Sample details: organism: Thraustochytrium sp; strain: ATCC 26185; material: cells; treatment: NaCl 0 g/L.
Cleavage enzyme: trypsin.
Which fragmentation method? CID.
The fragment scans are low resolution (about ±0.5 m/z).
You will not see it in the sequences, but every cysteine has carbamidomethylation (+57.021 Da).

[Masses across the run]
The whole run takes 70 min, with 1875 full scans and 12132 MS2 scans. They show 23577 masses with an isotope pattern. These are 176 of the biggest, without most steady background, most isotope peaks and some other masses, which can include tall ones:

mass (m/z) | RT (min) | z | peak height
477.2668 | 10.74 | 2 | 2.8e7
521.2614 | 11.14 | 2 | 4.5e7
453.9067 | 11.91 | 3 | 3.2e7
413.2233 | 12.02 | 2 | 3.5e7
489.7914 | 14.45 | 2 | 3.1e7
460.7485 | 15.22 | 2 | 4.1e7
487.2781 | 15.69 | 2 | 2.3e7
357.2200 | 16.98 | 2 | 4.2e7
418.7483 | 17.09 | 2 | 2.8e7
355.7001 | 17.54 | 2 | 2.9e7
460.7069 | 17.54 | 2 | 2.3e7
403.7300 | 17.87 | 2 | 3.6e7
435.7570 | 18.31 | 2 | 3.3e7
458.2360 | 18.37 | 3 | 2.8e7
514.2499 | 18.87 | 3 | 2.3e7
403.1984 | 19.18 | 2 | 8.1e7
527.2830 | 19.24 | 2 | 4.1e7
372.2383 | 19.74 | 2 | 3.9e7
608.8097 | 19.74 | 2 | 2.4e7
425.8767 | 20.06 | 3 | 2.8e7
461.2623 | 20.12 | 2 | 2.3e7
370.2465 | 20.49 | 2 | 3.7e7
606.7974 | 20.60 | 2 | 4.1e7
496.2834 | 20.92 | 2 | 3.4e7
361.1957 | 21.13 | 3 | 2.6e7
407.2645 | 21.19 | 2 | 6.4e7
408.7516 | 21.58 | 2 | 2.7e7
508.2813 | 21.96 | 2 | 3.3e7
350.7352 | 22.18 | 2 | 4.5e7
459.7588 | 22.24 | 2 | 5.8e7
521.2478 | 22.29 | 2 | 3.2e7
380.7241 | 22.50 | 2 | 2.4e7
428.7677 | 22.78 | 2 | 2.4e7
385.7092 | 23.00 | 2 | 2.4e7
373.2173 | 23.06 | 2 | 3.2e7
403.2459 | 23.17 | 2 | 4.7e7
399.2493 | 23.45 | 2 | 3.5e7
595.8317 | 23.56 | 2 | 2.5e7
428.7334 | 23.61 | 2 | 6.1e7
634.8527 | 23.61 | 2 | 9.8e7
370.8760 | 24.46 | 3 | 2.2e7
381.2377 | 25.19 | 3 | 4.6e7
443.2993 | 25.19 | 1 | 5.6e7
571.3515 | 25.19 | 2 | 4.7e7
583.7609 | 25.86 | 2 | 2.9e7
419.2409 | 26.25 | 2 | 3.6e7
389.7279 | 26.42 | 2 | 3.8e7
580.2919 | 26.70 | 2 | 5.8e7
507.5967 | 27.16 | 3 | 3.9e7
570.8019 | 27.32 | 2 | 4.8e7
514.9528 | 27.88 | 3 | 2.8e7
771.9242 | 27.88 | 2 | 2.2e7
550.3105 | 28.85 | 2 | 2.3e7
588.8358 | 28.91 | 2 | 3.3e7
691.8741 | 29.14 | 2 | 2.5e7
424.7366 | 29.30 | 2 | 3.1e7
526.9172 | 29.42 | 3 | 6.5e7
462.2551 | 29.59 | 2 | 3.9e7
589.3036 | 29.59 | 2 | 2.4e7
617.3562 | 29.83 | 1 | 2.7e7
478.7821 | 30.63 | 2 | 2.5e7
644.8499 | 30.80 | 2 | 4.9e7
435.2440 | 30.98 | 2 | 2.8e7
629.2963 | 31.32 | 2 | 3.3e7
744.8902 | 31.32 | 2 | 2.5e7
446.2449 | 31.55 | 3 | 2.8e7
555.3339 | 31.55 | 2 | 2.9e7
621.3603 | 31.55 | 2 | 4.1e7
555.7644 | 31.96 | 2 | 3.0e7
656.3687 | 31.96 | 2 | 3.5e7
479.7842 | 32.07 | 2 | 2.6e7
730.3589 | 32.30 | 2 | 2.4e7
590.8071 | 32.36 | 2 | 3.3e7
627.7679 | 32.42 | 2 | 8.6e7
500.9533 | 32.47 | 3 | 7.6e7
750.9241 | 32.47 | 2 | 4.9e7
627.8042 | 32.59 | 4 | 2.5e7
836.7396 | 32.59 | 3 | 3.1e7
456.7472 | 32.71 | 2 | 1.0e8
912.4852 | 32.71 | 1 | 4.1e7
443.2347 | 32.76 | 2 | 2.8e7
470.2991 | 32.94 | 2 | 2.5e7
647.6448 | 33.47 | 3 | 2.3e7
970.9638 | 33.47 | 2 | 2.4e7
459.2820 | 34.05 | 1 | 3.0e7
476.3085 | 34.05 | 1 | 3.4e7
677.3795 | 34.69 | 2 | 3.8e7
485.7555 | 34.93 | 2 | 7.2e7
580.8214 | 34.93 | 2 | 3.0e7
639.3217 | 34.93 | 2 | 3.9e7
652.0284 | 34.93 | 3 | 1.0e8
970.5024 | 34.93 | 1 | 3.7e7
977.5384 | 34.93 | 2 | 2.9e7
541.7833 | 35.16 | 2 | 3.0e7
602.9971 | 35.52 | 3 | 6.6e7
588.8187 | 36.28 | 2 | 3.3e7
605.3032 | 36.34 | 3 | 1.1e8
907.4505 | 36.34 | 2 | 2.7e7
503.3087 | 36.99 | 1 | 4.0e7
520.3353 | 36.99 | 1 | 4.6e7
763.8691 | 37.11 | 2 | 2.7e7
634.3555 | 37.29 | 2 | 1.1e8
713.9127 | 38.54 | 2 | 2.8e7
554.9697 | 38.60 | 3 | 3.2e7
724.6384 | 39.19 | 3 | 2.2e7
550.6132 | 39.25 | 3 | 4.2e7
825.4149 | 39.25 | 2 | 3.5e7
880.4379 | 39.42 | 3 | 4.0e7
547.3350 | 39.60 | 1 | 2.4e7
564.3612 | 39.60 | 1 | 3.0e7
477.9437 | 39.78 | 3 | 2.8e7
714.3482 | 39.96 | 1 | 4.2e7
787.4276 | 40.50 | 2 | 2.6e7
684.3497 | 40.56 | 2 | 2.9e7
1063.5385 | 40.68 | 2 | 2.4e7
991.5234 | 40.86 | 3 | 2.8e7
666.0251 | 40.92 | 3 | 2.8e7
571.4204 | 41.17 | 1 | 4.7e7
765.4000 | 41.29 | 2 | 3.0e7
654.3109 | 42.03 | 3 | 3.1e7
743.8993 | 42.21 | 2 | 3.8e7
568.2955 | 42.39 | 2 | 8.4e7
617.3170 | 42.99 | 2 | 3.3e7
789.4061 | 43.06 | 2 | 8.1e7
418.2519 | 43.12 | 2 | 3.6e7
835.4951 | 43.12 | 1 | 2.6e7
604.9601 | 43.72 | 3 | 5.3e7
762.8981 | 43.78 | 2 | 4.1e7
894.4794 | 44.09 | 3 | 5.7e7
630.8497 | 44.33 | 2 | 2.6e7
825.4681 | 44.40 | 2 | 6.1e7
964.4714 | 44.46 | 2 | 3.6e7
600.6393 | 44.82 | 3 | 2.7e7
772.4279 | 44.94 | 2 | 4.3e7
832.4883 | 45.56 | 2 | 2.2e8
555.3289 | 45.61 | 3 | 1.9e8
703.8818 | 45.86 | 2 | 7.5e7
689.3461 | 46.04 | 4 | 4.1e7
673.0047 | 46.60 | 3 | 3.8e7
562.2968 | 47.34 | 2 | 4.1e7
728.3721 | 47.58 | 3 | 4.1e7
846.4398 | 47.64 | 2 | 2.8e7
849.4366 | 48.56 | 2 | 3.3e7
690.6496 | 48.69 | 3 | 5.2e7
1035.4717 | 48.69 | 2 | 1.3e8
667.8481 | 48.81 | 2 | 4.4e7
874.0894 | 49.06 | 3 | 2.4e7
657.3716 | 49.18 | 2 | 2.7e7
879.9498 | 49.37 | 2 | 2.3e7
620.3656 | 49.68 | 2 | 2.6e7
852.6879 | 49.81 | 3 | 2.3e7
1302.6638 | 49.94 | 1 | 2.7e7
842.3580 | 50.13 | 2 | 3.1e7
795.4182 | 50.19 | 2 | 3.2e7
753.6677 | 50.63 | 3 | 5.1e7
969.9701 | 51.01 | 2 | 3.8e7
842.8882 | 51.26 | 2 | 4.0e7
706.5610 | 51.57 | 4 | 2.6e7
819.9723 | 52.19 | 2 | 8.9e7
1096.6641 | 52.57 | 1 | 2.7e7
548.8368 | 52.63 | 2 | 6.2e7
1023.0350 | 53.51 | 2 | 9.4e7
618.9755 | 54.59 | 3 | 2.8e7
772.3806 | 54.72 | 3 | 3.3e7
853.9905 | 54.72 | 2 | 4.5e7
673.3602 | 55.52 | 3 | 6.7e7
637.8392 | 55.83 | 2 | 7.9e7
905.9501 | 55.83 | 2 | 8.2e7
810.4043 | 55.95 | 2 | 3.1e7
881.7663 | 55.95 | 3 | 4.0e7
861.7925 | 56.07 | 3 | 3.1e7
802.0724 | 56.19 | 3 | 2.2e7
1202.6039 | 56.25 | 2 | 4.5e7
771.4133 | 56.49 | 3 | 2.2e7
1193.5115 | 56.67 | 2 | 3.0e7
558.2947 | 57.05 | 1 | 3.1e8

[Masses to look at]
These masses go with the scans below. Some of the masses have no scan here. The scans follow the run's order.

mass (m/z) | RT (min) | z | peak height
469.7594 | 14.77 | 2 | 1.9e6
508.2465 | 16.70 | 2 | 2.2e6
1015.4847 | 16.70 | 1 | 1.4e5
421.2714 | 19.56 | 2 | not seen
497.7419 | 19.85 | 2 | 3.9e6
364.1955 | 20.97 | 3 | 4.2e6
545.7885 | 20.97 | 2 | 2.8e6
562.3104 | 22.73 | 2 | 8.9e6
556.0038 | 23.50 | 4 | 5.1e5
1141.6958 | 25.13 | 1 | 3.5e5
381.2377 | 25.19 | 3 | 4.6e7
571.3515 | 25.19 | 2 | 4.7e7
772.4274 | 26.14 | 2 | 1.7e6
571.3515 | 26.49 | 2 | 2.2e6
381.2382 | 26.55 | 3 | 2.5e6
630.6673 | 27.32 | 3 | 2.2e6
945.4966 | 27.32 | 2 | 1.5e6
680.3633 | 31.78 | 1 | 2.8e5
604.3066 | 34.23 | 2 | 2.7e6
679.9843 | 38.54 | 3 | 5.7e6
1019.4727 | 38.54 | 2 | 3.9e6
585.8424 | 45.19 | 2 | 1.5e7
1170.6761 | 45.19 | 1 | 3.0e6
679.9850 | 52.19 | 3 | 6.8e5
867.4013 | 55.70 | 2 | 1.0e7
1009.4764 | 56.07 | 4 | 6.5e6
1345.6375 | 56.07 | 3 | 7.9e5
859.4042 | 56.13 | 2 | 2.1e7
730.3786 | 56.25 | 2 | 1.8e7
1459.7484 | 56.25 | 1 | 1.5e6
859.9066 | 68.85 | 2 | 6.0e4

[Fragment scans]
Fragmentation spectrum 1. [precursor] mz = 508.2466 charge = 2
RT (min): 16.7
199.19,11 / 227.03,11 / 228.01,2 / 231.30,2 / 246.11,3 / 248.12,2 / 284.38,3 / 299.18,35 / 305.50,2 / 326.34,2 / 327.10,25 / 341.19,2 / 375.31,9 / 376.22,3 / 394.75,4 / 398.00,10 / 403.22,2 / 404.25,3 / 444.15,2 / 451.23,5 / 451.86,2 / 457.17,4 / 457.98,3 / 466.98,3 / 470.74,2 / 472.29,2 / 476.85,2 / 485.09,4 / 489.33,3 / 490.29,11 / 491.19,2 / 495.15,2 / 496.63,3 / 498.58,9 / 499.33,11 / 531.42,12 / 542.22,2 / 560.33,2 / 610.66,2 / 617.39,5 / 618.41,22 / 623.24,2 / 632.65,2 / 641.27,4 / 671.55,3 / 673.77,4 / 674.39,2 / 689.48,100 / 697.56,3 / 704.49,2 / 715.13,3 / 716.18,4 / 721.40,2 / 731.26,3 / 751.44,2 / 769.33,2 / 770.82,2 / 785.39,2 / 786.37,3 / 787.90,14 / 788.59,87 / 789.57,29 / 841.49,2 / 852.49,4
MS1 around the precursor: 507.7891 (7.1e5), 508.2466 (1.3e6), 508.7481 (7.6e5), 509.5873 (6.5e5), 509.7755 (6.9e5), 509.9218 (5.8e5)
Top candidate: YYASGVAER (prob. 0.99)
Annotation: 299.18 is a(2), 327.10 is b(2), 375.31 is y(3), 376.22 is y(3)+i, 398.00 is b(3), 485.09 is b(4), 499.33 is precursor-H2O²⁺, 531.42 is y(5), 618.41 is y(6), 641.27 is b(6), 671.55 is y(7)-H2O, 689.48 is y(7), 852.49 is y(8)

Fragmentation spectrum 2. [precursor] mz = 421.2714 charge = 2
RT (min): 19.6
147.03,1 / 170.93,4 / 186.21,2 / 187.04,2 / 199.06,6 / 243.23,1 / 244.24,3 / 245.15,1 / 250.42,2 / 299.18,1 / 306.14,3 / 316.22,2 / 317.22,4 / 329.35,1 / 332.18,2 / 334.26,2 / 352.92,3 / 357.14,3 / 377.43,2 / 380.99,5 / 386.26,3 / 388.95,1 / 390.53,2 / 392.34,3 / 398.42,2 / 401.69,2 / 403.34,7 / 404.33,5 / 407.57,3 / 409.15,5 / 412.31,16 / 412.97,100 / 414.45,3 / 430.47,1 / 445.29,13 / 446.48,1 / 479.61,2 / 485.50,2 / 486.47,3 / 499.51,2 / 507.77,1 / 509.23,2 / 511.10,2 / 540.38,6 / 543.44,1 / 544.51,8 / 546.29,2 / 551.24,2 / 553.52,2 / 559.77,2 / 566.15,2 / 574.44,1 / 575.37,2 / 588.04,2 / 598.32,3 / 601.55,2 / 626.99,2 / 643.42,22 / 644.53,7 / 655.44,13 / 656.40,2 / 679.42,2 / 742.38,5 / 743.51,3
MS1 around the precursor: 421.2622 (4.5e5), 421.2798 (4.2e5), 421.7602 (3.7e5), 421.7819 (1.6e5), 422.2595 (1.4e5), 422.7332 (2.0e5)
Top candidate: WGIKIPK (prob. 0.60)
Annotation: 412.31 is precursor-H2O²⁺, 655.44 is y(6), 656.40 is y(6)+i

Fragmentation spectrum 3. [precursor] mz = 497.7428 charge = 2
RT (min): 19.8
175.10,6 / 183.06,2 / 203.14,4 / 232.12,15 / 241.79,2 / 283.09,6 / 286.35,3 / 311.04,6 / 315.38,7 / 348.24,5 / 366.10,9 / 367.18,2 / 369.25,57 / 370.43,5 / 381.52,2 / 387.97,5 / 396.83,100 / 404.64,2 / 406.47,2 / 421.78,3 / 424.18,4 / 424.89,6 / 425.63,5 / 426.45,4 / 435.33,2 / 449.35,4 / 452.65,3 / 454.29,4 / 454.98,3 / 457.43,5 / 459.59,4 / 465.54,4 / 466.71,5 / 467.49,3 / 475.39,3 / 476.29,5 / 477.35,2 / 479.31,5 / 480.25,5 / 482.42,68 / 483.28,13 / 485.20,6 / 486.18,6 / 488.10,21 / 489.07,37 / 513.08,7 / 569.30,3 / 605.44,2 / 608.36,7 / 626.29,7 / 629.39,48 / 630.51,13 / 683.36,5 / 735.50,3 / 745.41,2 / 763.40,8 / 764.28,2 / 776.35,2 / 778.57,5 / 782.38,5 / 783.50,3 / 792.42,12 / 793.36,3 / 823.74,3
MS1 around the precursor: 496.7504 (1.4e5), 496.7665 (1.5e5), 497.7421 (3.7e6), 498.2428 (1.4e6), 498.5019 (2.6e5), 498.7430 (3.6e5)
Top candidate: SDYFLHGR (prob. 0.99)
Annotation: 203.14 is b(2), 232.12 is y(2), 366.10 is b(3), 367.18 is b(3)+i, 369.25 is y(3), 370.43 is y(3)+i, 396.83 is y(6)²⁺, 482.42 is y(4), 483.28 is y(4)+i, 489.07 is precursor-H2O²⁺, 608.36 is b(5)-H2O, 626.29 is b(5), 629.39 is y(5), 630.51 is y(5)+i, 745.41 is b(6)-H2O, 763.40 is b(6), 764.28 is b(6)+i, 792.42 is y(6), 793.36 is y(6)+i

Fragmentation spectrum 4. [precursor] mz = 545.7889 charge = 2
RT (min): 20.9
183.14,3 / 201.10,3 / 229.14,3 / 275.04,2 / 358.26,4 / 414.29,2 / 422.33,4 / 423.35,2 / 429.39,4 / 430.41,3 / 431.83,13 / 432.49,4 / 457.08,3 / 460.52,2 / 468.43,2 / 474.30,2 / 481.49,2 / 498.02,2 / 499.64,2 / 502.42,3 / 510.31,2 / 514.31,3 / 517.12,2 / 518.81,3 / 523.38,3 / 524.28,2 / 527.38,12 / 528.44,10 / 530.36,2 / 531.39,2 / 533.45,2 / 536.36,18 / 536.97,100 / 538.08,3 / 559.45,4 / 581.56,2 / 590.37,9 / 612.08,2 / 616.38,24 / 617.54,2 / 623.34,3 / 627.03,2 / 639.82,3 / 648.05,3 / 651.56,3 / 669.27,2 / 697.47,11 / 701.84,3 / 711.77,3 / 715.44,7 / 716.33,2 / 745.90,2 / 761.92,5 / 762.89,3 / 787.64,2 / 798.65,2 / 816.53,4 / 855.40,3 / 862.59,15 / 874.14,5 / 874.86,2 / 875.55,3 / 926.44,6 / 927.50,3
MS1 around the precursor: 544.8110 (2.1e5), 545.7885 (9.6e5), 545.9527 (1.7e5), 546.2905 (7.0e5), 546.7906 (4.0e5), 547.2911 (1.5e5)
Top candidate: EVFVGHFQK (prob. 0.98)
Annotation: 229.14 is b(2), 422.33 is y(3), 431.83 is y(7)²⁺, 514.31 is b(5)-H2O, 536.97 is precursor-H2O²⁺, 559.45 is y(4), 616.38 is y(5), 617.54 is y(5)+i, 697.47 is y(6)-H2O, 715.44 is y(6), 716.33 is y(6)+i, 816.53 is b(7), 862.59 is y(7), 926.44 is b(8)-H2O

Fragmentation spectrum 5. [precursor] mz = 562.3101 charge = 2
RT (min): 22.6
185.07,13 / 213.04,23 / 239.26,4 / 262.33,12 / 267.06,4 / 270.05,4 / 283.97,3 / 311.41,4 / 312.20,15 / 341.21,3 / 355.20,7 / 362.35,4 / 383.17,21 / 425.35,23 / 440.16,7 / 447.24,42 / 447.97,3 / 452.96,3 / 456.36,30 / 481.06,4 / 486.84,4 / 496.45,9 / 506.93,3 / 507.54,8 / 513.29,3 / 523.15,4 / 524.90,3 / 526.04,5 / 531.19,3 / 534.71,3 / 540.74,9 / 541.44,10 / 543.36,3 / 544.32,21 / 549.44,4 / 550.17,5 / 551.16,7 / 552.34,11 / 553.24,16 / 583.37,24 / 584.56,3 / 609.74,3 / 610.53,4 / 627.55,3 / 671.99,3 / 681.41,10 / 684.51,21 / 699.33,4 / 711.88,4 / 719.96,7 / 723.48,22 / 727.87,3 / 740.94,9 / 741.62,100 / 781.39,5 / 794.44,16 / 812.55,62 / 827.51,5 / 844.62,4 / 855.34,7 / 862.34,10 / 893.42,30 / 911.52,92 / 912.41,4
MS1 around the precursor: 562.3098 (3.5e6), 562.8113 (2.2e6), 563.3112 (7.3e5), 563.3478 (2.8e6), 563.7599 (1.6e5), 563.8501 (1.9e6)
Top candidate: LVVAGTSAYSR (prob. 0.99)
Annotation: 185.07 is a(2), 213.04 is b(2), 262.33 is y(2), 312.20 is b(3), 383.17 is b(4), 425.35 is y(3), 456.36 is y(9)²⁺, 496.45 is y(4), 541.44 is b(6), 553.24 is precursor-H2O²⁺, 583.37 is y(5), 584.56 is y(5)+i, 610.53 is b(7)-H2O, 681.41 is b(8)-H2O, 684.51 is y(6), 723.48 is y(7)-H2O, 741.62 is y(7), 794.44 is y(8)-H2O, 812.55 is y(8), 844.62 is b(9)-H2O, 862.34 is b(9), 911.52 is y(9), 912.41 is y(9)+i

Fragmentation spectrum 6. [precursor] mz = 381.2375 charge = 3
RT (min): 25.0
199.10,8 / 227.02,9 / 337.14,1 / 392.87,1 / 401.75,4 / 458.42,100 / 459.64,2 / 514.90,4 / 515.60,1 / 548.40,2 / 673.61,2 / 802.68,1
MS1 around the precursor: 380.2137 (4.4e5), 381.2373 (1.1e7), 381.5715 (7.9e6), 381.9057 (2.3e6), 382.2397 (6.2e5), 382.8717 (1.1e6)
Top candidate: LILEGDVVKR (prob. 0.90)
Annotation: 199.10 is a(2), 401.75 is y(7)²⁺, 458.42 is y(8)²⁺, 514.90 is y(9)²⁺, 673.61 is y(6), 802.68 is y(7)

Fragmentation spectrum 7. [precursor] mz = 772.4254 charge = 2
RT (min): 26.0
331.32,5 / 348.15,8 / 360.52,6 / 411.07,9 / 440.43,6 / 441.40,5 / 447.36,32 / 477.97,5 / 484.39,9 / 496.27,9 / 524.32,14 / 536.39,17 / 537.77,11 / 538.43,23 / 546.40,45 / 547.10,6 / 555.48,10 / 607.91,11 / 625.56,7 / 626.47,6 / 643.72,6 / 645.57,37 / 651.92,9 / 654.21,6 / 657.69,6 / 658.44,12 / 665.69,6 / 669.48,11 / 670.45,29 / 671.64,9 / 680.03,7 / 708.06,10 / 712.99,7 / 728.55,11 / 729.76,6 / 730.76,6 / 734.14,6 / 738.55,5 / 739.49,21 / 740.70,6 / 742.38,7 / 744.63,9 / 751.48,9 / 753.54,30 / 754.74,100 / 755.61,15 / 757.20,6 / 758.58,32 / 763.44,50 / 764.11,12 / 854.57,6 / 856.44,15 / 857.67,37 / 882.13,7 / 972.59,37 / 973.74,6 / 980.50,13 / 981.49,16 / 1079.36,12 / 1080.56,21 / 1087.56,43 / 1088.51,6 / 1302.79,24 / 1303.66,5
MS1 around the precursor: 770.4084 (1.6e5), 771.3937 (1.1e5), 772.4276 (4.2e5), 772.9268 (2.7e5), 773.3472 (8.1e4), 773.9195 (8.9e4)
Top candidate: QISKDDVLVVSGGAR (prob. 0.99)
Annotation: 440.43 is b(4)-NH3, 447.36 is y(5), 546.40 is y(6), 555.48 is b(5)-NH3, 645.57 is y(7), 651.92 is y(13)²⁺, 669.48 is b(6)-H2O, 670.45 is b(6)-NH3, 671.64 is b(6)-NH3+i, 758.58 is y(8), 763.44 is precursor-H2O²⁺, 857.67 is y(9), 972.59 is y(10), 973.74 is y(10)+i, 1087.56 is y(11), 1088.51 is y(11)+i, 1302.79 is y(13), 1303.66 is y(13)+i

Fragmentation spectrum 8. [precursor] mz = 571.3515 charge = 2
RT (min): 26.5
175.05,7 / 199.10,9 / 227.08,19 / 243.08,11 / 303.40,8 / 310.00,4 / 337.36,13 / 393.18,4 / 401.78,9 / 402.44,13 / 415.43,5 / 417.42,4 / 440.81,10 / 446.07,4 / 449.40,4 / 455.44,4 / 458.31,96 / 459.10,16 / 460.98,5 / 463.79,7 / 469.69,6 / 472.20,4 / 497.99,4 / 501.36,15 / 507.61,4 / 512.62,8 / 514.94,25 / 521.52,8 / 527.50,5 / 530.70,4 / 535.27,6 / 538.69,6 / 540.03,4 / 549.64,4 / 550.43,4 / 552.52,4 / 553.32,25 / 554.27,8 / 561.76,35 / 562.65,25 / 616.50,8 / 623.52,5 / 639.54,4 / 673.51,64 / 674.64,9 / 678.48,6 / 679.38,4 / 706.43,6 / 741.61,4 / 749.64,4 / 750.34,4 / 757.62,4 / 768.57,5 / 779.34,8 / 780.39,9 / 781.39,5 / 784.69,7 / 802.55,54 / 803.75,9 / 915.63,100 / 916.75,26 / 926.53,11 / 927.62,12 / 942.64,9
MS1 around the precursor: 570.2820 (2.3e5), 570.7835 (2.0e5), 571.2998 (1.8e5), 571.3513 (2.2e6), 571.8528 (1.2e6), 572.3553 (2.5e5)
Same neutral mass as scan 6, at another charge. The peaks in common include that scan's y(6), y(7), y(7)²⁺, y(8)²⁺ and y(9)²⁺.
Top candidate: LILEGDVVKR (prob. 0.99)
Annotation: 303.40 is y(2), 337.36 is y(6)²⁺, 401.78 is y(7)²⁺, 402.44 is y(3), 458.31 is y(8)²⁺, 501.36 is y(4), 514.94 is y(9)²⁺, 616.50 is y(5), 623.52 is b(6)-H2O, 673.51 is y(6), 674.64 is y(6)+i, 802.55 is y(7), 803.75 is y(7)+i, 915.63 is y(8), 916.75 is y(8)+i

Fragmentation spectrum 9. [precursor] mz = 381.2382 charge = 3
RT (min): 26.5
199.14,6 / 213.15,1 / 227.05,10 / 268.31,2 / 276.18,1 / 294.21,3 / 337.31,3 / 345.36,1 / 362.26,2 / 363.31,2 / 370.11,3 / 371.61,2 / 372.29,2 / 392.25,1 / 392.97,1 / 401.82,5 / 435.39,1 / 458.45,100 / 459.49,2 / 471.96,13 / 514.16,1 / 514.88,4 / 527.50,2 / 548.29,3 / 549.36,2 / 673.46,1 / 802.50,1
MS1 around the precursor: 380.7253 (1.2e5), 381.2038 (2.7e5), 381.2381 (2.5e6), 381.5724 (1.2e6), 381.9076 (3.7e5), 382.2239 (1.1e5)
The same precursor as scan 6, but 2 min later. The peaks in common include that scan's y(7)²⁺, y(8)²⁺ and y(9)²⁺.
Top candidate: LILEGDVVKR (prob. 0.95)
Annotation: 199.14 is a(2), 227.05 is b(2), 337.31 is y(6)²⁺, 401.82 is y(7)²⁺, 458.45 is y(8)²⁺, 514.88 is y(9)²⁺

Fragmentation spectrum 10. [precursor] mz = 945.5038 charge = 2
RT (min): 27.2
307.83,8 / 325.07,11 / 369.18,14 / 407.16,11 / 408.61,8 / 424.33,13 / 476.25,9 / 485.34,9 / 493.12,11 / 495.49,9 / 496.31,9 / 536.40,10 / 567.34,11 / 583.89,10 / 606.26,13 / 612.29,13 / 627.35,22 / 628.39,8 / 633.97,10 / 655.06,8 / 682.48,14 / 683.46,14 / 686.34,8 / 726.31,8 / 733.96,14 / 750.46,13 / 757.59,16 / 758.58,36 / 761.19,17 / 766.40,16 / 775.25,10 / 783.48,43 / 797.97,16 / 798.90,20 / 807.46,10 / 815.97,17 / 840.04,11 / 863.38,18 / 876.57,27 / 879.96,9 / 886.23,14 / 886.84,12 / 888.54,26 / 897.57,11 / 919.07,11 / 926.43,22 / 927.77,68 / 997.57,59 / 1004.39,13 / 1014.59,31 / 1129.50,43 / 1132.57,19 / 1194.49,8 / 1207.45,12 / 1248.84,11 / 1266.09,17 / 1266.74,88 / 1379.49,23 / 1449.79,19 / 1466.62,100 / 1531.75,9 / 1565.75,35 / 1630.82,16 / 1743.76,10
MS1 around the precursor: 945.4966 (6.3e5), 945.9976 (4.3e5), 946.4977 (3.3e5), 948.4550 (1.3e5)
Top candidate: NPIVSIHDQGAGGNGNVLK (prob. 0.99)
Annotation: 325.07 is b(3), 407.16 is b(4)-NH3, 424.33 is b(4), 493.12 is b(5)-H2O, 606.26 is b(6)-H2O, 627.35 is y(6)-NH3, 628.39 is y(6)-NH3+i, 633.97 is y(13)²⁺, 683.46 is y(7)-H2O, 733.96 is y(15)²⁺, 758.58 is y(8), 761.19 is b(7), 766.40 is b(16)²⁺, 783.48 is y(16)²⁺, 815.97 is b(17)²⁺, 840.04 is y(17)²⁺, 876.57 is b(8), 886.23 is y(10), 888.54 is y(18)²⁺, 997.57 is y(11)-NH3, 1004.39 is b(9), 1014.59 is y(11), 1129.50 is y(12), 1132.57 is b(11), 1266.74 is y(13), 1379.49 is y(14), 1449.79 is y(15)-NH3, 1466.62 is y(15), 1531.75 is b(16), 1565.75 is y(16), 1630.82 is b(17), 1743.76 is b(18)

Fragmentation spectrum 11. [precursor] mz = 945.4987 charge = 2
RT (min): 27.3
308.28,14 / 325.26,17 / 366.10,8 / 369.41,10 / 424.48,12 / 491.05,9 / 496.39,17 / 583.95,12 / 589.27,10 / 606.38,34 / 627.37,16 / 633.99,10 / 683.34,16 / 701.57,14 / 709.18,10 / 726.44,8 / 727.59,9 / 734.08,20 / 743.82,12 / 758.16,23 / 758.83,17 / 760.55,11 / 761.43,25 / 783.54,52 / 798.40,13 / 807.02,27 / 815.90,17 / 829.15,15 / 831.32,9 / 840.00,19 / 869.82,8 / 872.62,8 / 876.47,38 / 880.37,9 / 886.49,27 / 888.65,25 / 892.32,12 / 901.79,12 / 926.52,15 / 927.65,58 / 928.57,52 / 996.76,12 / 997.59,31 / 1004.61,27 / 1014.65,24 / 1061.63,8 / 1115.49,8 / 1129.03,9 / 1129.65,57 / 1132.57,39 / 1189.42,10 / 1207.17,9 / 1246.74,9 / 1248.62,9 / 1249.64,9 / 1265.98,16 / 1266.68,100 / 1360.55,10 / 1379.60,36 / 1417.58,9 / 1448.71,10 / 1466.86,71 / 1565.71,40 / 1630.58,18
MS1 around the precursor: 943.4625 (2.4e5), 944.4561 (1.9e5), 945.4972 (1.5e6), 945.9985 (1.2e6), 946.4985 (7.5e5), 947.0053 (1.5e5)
Same precursor as scan 10 and at about the same time. Recurring here: scan 10's y(13)²⁺, y(14), y(15), y(15)²⁺, y(16), y(16)²⁺, y(17)²⁺ and y(18)²⁺.
Top candidate: NPIVSIHDQGAGGNGNVLK (prob. 0.99)
Annotation: 308.28 is b(3)-NH3, 325.26 is b(3), 424.48 is b(4), 606.38 is b(6)-H2O, 627.37 is y(6)-NH3, 633.99 is y(13)²⁺, 683.34 is y(7)-H2O, 701.57 is y(7), 734.08 is y(15)²⁺, 761.43 is b(7), 783.54 is y(16)²⁺, 840.00 is y(17)²⁺, 872.62 is b(18)²⁺, 876.47 is b(8), 886.49 is y(10), 888.65 is y(18)²⁺, 1004.61 is b(9), 1014.65 is y(11), 1061.63 is b(10), 1115.49 is b(11)-NH3, 1129.65 is y(12), 1132.57 is b(11), 1189.42 is b(12), 1246.74 is b(13), 1248.62 is y(13)-H2O, 1249.64 is y(13)-NH3, 1266.68 is y(13), 1360.55 is b(14), 1379.60 is y(14), 1417.58 is b(15), 1448.71 is y(15)-H2O, 1466.86 is y(15), 1565.71 is y(16)

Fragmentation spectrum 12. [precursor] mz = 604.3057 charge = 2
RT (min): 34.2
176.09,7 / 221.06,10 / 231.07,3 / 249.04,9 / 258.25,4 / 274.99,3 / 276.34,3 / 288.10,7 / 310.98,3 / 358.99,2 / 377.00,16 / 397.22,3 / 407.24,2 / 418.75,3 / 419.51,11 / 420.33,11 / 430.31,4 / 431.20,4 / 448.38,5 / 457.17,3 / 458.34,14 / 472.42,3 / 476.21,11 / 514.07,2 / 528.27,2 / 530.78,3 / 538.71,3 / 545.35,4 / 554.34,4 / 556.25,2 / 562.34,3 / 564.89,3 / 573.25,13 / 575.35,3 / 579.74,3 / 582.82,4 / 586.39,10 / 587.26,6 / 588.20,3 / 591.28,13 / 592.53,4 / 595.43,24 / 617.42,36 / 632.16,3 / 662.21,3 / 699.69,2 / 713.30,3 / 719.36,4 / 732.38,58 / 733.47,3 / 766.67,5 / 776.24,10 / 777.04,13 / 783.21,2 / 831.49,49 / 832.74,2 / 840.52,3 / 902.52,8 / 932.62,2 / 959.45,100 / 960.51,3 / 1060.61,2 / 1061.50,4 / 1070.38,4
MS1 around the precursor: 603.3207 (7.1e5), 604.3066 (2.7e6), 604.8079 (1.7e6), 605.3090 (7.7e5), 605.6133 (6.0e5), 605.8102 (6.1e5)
Top candidate: FTGAVDPLMEK (prob. 0.99)
Annotation: 221.06 is a(2), 231.07 is b(2)-H2O, 249.04 is b(2), 288.10 is b(3)-H2O, 377.00 is b(4), 407.24 is y(3), 458.34 is b(5)-H2O, 476.21 is b(5), 530.78 is y(10)²⁺, 573.25 is b(6)-H2O, 591.28 is b(6), 595.43 is precursor-H2O²⁺, 617.42 is y(5), 732.38 is y(6), 733.47 is y(6)+i, 831.49 is y(7), 902.52 is y(8), 959.45 is y(9), 960.51 is y(9)+i, 1060.61 is y(10), 1061.50 is b(10)

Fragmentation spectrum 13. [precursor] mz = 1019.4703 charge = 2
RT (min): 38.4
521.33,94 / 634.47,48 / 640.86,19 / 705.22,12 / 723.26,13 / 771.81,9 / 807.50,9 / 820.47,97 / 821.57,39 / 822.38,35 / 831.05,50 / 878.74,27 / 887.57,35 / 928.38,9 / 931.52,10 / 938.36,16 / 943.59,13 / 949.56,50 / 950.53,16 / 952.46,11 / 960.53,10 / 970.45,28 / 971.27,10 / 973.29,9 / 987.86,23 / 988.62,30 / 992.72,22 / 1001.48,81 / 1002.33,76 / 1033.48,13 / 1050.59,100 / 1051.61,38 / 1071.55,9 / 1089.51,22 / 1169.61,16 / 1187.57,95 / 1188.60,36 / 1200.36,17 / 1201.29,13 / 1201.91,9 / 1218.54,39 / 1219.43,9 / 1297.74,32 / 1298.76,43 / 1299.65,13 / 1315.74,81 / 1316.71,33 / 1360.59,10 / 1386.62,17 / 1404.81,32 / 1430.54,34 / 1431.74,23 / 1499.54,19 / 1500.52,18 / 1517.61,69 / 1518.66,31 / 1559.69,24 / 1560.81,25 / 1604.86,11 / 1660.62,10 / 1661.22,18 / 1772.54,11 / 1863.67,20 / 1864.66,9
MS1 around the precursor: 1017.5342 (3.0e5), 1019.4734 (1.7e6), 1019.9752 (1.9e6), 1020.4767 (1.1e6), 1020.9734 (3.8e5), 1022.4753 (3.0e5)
Top candidate: YTITEDQHTEWISCVR (prob. 0.99)
Annotation: 521.33 is y(4), 634.47 is y(5), 705.22 is b(6)-H2O, 723.26 is b(6), 820.47 is y(6), 821.57 is y(6)+i, 831.05 is y(13)²⁺, 878.74 is y(14)-H2O²⁺, 887.57 is y(14)²⁺, 931.52 is y(7)-H2O, 938.36 is y(15)²⁺, 949.56 is y(7), 950.53 is y(7)+i, 960.53 is a(8), 970.45 is b(8)-H2O, 971.27 is b(8)-H2O+i, 988.62 is b(8), 1033.48 is y(8)-NH3, 1050.59 is y(8), 1051.61 is y(8)+i, 1071.55 is b(9)-H2O, 1089.51 is b(9), 1169.61 is y(9)-H2O, 1187.57 is y(9), 1188.60 is y(9)+i, 1218.54 is b(10), 1219.43 is b(10)+i, 1315.74 is y(10), 1316.71 is y(10)+i, 1386.62 is b(11)-H2O, 1404.81 is b(11), 1430.54 is y(11), 1431.74 is y(11)+i, 1517.61 is b(12), 1518.66 is b(12)+i, 1559.69 is y(12), 1560.81 is y(12)+i, 1604.86 is b(13), 1660.62 is y(13), 1863.67 is b(15), 1864.66 is b(15)+i

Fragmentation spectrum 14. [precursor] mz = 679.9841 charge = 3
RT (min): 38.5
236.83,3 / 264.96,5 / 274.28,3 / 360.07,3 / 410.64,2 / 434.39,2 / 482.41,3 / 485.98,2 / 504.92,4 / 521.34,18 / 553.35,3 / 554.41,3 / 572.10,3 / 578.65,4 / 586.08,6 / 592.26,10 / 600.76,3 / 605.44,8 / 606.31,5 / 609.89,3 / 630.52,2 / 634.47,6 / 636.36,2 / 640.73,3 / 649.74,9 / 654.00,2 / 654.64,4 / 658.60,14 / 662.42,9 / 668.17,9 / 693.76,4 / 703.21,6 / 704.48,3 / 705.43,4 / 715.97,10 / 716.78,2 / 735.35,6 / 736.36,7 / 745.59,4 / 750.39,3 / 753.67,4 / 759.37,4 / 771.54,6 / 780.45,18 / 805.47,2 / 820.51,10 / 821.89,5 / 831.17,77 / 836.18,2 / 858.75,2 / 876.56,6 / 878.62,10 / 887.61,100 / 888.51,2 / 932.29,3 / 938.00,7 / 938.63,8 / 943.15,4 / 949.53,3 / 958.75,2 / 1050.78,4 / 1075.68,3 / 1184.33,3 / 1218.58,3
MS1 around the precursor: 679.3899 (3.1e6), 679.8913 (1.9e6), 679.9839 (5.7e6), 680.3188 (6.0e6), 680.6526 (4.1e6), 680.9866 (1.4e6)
Same neutral mass as scan 13, at another charge and at about the same time. The peaks in common include scan 13's b(10), y(4), y(5), y(6), y(7), y(13)²⁺, y(14)²⁺ and y(15)²⁺.
Top candidate: YTITEDQHTEWISCVR (prob. 0.99)
Annotation: 274.28 is y(2), 434.39 is y(3), 521.34 is y(4), 592.26 is y(14)³⁺, 609.89 is b(10)²⁺, 634.47 is y(5), 649.74 is y(10)-H2O²⁺ or y(10)-NH3²⁺, 658.60 is y(10)²⁺, 705.43 is b(6)-H2O, 715.97 is y(11)²⁺, 780.45 is y(12)²⁺, 820.51 is y(6), 831.17 is y(13)²⁺, 878.62 is y(14)-H2O²⁺, 887.61 is y(14)²⁺, 938.00 is y(15)²⁺, 949.53 is y(7), 1218.58 is b(10)

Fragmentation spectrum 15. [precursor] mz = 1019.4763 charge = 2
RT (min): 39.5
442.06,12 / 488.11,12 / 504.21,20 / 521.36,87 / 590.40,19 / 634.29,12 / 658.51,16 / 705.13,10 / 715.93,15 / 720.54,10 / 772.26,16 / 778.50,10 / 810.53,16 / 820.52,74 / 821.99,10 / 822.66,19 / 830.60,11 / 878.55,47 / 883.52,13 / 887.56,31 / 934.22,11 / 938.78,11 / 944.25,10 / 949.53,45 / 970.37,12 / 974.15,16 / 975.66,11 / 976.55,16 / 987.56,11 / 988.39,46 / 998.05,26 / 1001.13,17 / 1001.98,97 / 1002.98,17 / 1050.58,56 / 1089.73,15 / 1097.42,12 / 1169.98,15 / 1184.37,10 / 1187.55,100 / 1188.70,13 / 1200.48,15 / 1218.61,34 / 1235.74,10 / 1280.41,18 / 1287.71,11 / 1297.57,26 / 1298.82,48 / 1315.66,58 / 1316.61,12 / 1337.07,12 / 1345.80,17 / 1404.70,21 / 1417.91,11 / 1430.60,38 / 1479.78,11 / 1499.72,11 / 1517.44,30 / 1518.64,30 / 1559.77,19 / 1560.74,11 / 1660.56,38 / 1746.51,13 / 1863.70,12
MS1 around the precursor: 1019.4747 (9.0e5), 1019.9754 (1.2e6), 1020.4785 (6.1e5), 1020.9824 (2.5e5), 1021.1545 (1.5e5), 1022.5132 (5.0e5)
Same neutral mass as scan 14, at another charge. Shared peaks include scan 14's b(10), y(4), y(5), y(6), y(7), y(10)²⁺, y(11)²⁺ and y(14)²⁺.
Top candidate: YTITEDQHTEWISCVR (prob. 0.99)
Annotation: 504.21 is y(4)-NH3, 521.36 is y(4), 590.40 is b(5)-H2O, 634.29 is y(5), 658.51 is y(10)²⁺, 715.93 is y(11)²⁺, 820.52 is y(6), 878.55 is y(14)-H2O²⁺, 887.56 is y(14)²⁺, 949.53 is y(7), 988.39 is b(8), 1050.58 is y(8), 1187.55 is y(9), 1188.70 is y(9)+i, 1218.61 is b(10), 1315.66 is y(10), 1316.61 is y(10)+i, 1404.70 is b(11), 1430.60 is y(11), 1499.72 is b(12)-H2O, 1559.77 is y(12), 1560.74 is y(12)+i

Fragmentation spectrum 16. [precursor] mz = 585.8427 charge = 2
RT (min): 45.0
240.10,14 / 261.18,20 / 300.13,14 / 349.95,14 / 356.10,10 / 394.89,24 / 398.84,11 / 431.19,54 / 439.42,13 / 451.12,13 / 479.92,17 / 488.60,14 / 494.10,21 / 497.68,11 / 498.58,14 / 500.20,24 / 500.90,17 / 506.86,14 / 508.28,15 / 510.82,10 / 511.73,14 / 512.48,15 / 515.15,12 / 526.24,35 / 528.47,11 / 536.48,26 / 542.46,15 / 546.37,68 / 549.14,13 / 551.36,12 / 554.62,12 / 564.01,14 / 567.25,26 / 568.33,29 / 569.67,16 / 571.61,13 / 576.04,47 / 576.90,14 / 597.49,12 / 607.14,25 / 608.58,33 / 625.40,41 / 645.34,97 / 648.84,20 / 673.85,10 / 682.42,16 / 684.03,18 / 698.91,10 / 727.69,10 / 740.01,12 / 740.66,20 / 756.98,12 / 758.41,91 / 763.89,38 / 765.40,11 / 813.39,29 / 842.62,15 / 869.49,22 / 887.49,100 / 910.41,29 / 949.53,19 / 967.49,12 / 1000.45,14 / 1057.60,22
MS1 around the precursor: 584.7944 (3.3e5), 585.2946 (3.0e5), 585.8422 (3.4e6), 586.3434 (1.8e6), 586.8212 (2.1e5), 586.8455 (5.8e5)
Top candidate: LGIELVDGLGGK (prob. 0.99)
Annotation: 261.18 is y(3), 431.19 is y(5), 500.90 is y(10)²⁺, 508.28 is b(5)-H2O, 526.24 is b(5), 546.37 is y(6), 625.40 is b(6), 645.34 is y(7), 758.41 is y(8), 869.49 is y(9)-H2O, 887.49 is y(9), 949.53 is b(10)-H2O, 967.49 is b(10), 1000.45 is y(10), 1057.60 is y(11)

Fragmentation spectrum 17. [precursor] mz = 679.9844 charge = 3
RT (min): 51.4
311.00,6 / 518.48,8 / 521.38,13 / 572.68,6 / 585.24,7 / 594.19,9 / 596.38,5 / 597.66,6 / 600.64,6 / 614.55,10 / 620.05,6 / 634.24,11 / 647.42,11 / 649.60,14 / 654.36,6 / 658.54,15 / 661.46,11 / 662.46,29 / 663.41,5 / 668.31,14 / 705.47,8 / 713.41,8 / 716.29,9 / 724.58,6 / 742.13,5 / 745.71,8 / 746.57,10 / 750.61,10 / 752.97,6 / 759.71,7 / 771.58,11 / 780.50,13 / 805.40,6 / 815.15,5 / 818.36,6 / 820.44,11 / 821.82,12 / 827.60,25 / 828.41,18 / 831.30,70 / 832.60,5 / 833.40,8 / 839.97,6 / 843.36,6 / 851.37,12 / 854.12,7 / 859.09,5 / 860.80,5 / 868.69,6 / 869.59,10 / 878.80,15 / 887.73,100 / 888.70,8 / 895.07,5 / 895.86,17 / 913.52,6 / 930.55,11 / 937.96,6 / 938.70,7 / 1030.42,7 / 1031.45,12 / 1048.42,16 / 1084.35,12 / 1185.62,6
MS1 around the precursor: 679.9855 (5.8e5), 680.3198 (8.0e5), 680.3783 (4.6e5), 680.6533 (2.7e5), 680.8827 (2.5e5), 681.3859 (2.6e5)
The same precursor as scan 14, but 13 min later. Shared peaks include scan 14's y(5), y(6), y(10)²⁺, y(11)²⁺, y(12)²⁺, y(13)²⁺, y(14)²⁺ and y(15)²⁺.
Top candidate: YTITEDQHTEWISCVR (prob. 0.99)
Annotation: 521.38 is y(4), 594.19 is y(9)²⁺, 634.24 is y(5), 658.54 is y(10)²⁺, 716.29 is y(11)²⁺, 750.61 is b(12)-H2O²⁺, 771.58 is y(12)-H2O²⁺, 780.50 is y(12)²⁺, 820.44 is y(6), 831.30 is y(13)²⁺, 833.40 is b(7)-H2O, 851.37 is b(7), 887.73 is y(14)²⁺, 937.96 is y(15)²⁺

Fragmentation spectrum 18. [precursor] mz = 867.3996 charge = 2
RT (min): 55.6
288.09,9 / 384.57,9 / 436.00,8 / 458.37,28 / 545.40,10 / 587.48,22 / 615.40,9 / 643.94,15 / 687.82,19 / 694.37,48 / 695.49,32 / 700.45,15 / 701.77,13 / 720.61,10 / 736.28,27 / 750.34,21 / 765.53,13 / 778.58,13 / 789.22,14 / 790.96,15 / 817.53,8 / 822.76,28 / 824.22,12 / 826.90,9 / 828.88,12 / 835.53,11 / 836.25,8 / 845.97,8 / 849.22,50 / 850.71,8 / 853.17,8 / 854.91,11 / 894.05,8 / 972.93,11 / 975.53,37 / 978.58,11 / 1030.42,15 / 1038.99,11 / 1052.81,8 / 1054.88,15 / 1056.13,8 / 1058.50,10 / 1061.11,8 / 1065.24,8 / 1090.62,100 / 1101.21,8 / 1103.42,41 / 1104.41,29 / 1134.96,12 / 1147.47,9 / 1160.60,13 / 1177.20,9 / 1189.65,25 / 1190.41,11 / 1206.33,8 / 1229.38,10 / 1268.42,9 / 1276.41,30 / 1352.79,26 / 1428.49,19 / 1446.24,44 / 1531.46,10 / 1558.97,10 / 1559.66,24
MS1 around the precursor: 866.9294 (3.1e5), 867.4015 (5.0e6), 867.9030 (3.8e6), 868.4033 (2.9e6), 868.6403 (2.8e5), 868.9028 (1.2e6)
Top candidate: SFM[Oxidation]YVDDCIEGILR (prob. 0.99)
Annotation: 288.09 is y(2), 458.37 is y(4), 545.40 is b(4), 587.48 is y(5), 700.45 is y(6), 750.34 is y(12)²⁺, 824.22 is y(13)²⁺, 975.53 is y(8), 1090.62 is y(9), 1147.47 is b(9), 1189.65 is y(10), 1276.41 is b(10), 1352.79 is y(11), 1428.49 is b(12)-H2O, 1559.66 is b(13)

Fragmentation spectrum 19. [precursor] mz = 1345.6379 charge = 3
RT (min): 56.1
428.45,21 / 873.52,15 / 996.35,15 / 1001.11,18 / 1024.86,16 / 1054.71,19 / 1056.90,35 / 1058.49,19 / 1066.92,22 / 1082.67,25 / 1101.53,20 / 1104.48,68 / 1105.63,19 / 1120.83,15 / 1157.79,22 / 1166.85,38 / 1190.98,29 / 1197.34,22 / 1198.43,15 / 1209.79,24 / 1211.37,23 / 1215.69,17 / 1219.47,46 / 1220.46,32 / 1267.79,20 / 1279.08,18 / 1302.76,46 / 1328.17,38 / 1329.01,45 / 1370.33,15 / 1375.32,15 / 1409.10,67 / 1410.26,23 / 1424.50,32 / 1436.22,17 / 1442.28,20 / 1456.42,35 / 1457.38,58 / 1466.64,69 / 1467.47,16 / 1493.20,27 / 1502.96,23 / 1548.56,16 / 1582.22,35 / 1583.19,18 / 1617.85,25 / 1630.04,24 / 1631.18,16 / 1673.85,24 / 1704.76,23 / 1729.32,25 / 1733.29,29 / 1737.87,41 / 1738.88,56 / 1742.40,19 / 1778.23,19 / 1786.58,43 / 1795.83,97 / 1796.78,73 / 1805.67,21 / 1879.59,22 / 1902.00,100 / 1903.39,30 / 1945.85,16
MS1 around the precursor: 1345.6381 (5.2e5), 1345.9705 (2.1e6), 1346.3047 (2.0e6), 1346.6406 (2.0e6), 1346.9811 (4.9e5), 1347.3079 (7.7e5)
Top candidate: EYLFTSESVNEGHPDKLADVVSDAVLDACLAQDPDSK (prob. 0.90)
Annotation: 873.52 is y(8), 1058.49 is b(19)-NH3²⁺ or b(19)-H2O²⁺, 1066.92 is b(19)²⁺, 1101.53 is y(21)²⁺, 1104.48 is y(10), 1105.63 is y(10)+i, 1197.34 is b(33)³⁺, 1209.79 is b(22)²⁺, 1219.47 is y(11), 1220.46 is y(11)+i, 1302.76 is b(24)²⁺ or y(36)³⁺, 1409.10 is b(26)²⁺, 1457.38 is b(27)-H2O²⁺, 1466.64 is b(27)²⁺, 1582.22 is b(29)²⁺, 1617.85 is y(15), 1673.85 is b(31)²⁺, 1704.76 is y(16), 1729.32 is b(32)-NH3²⁺ or b(32)-H2O²⁺, 1737.87 is b(32)²⁺, 1795.83 is b(33)²⁺

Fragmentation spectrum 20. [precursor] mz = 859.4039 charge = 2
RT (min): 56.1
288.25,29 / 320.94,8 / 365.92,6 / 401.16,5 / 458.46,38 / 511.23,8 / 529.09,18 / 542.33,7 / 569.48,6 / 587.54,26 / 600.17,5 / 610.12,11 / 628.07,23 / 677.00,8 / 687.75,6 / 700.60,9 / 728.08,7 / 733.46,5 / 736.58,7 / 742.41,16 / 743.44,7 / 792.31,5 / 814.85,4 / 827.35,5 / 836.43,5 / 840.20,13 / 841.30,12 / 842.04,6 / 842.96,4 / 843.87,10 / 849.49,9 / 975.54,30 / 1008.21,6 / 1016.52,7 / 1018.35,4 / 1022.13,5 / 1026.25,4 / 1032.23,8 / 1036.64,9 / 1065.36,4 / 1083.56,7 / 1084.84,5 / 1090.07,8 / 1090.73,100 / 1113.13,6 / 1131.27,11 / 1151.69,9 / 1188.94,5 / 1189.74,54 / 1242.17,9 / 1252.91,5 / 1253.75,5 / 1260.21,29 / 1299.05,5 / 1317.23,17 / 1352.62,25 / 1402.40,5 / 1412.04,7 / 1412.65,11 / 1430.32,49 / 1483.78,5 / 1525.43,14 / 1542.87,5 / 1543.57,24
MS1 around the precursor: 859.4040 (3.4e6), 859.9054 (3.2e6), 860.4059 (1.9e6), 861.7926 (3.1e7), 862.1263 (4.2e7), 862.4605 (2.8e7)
Against scan 18, the neutral mass is about 15.99 Da lighter. The peaks in common include scan 18's y(2), y(4), y(5), y(6), y(8), y(9), y(10) and y(11). Shifted by that mass, divided by the ion's charge: that scan's b(4) to 529.09, b(9) to 1131.27, b(10) to 1260.21, b(13) to 1543.57, y(12)²⁺ to 742.41.
Top candidate: SFMYVDDCIEGILR (prob. 0.99)
Annotation: 288.25 is y(2), 365.92 is b(3), 401.16 is y(3), 458.46 is y(4), 511.23 is b(4)-H2O, 529.09 is b(4), 587.54 is y(5), 600.17 is a(5), 610.12 is b(5)-H2O, 628.07 is b(5), 677.00 is y(11)²⁺, 700.60 is y(6), 742.41 is y(12)²⁺, 840.20 is b(7)-H2O, 975.54 is y(8), 1018.35 is b(8), 1090.73 is y(9), 1131.27 is b(9), 1189.74 is y(10), 1260.21 is b(10), 1317.23 is b(11), 1352.62 is y(11), 1412.65 is b(12)-H2O, 1430.32 is b(12), 1483.78 is y(12), 1525.43 is b(13)-H2O, 1543.57 is b(13)

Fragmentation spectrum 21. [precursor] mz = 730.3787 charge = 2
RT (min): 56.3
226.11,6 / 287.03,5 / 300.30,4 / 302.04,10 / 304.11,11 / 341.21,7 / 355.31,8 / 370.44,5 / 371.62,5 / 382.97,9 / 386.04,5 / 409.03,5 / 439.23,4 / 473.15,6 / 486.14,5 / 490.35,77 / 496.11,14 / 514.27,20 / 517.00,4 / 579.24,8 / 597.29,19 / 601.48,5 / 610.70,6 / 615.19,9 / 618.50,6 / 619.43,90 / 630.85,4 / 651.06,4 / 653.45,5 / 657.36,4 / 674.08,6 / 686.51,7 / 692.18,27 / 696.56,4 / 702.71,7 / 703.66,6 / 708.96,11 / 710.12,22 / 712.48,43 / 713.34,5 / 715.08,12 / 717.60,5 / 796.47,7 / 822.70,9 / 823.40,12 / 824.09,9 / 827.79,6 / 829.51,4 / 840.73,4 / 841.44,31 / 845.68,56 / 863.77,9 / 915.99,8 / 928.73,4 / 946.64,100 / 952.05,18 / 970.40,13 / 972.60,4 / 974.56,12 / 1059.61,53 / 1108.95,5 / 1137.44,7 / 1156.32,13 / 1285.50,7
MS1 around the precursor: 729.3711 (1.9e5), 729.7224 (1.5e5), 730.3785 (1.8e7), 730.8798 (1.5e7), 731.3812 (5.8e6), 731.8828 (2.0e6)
Top candidate: EGDVLTLLEWER (prob. 0.99)
Annotation: 287.03 is y(2)-NH3, 302.04 is b(3), 304.11 is y(2), 382.97 is b(4)-H2O, 473.15 is y(3)-NH3, 486.14 is a(5), 490.35 is y(3), 496.11 is b(5)-H2O, 514.27 is b(5), 597.29 is b(6)-H2O, 615.19 is b(6), 619.43 is y(4), 823.40 is b(8)-H2O, 841.44 is b(8), 845.68 is y(6), 946.64 is y(7), 970.40 is b(9), 1059.61 is y(8), 1285.50 is b(11)

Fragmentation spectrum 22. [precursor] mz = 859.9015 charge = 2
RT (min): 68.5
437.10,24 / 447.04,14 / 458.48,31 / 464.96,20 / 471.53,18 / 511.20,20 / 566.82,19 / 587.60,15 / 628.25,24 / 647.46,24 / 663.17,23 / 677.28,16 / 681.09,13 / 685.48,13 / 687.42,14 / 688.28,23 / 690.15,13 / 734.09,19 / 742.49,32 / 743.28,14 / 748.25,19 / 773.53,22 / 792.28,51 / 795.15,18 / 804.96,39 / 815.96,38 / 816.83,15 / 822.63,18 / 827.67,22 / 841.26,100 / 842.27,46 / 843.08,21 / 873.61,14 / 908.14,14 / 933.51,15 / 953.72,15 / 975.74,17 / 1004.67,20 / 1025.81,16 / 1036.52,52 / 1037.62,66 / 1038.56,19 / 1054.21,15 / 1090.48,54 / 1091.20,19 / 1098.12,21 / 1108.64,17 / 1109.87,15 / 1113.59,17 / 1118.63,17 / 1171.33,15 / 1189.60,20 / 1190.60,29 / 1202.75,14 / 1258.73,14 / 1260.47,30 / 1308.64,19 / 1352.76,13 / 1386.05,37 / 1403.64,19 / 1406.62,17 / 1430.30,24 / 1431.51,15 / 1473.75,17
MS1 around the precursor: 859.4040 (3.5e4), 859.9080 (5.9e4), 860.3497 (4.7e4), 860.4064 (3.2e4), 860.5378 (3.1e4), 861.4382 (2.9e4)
Top candidate: SFMYVDDCIEGILR as its M+1 isotope (prob. 0.99)
Annotation: 458.48 is y(4), 511.20 is b(4)-H2O, 628.25 is b(5), 742.49 is y(12)²⁺, 743.28 is b(6), 815.96 is y(13)²⁺, 1090.48 is y(9), 1189.60 is y(10), 1260.47 is b(10), 1352.76 is y(11)

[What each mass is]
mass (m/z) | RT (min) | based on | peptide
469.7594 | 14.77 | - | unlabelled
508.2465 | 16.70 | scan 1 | YYASGVAER
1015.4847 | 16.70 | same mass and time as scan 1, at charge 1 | YYASGVAER
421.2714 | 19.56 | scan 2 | WGIKIPK (uncertain)
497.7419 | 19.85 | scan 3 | SDYFLHGR
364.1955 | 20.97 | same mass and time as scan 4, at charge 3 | EVFVGHFQK
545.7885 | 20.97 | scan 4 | EVFVGHFQK
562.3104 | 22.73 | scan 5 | LVVAGTSAYSR
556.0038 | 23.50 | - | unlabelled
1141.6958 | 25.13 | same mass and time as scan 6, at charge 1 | LILEGDVVKR
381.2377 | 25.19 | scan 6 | LILEGDVVKR
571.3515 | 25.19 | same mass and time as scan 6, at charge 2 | LILEGDVVKR
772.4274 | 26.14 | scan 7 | QISKDDVLVVSGGAR
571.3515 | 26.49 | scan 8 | LILEGDVVKR
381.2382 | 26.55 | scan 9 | LILEGDVVKR
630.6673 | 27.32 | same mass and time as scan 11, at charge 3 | NPIVSIHDQGAGGNGNVLK
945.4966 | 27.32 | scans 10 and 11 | NPIVSIHDQGAGGNGNVLK
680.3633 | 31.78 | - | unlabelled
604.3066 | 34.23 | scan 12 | FTGAVDPLMEK
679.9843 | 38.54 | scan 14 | YTITEDQHTEWISCVR
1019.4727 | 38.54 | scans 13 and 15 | YTITEDQHTEWISCVR
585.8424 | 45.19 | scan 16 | LGIELVDGLGGK
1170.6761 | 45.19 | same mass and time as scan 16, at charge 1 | LGIELVDGLGGK
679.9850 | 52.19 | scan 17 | YTITEDQHTEWISCVR
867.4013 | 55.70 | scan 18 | SFM[Oxidation]YVDDCIEGILR
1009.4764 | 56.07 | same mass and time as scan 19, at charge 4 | EYLFTSESVNEGHPDKLADVVSDAVLDACLAQDPDSK
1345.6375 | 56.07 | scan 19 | EYLFTSESVNEGHPDKLADVVSDAVLDACLAQDPDSK
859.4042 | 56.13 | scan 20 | SFMYVDDCIEGILR
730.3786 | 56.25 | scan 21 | EGDVLTLLEWER
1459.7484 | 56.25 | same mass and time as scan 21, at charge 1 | EGDVLTLLEWER
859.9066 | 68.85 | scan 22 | SFMYVDDCIEGILR as its M+1 isotope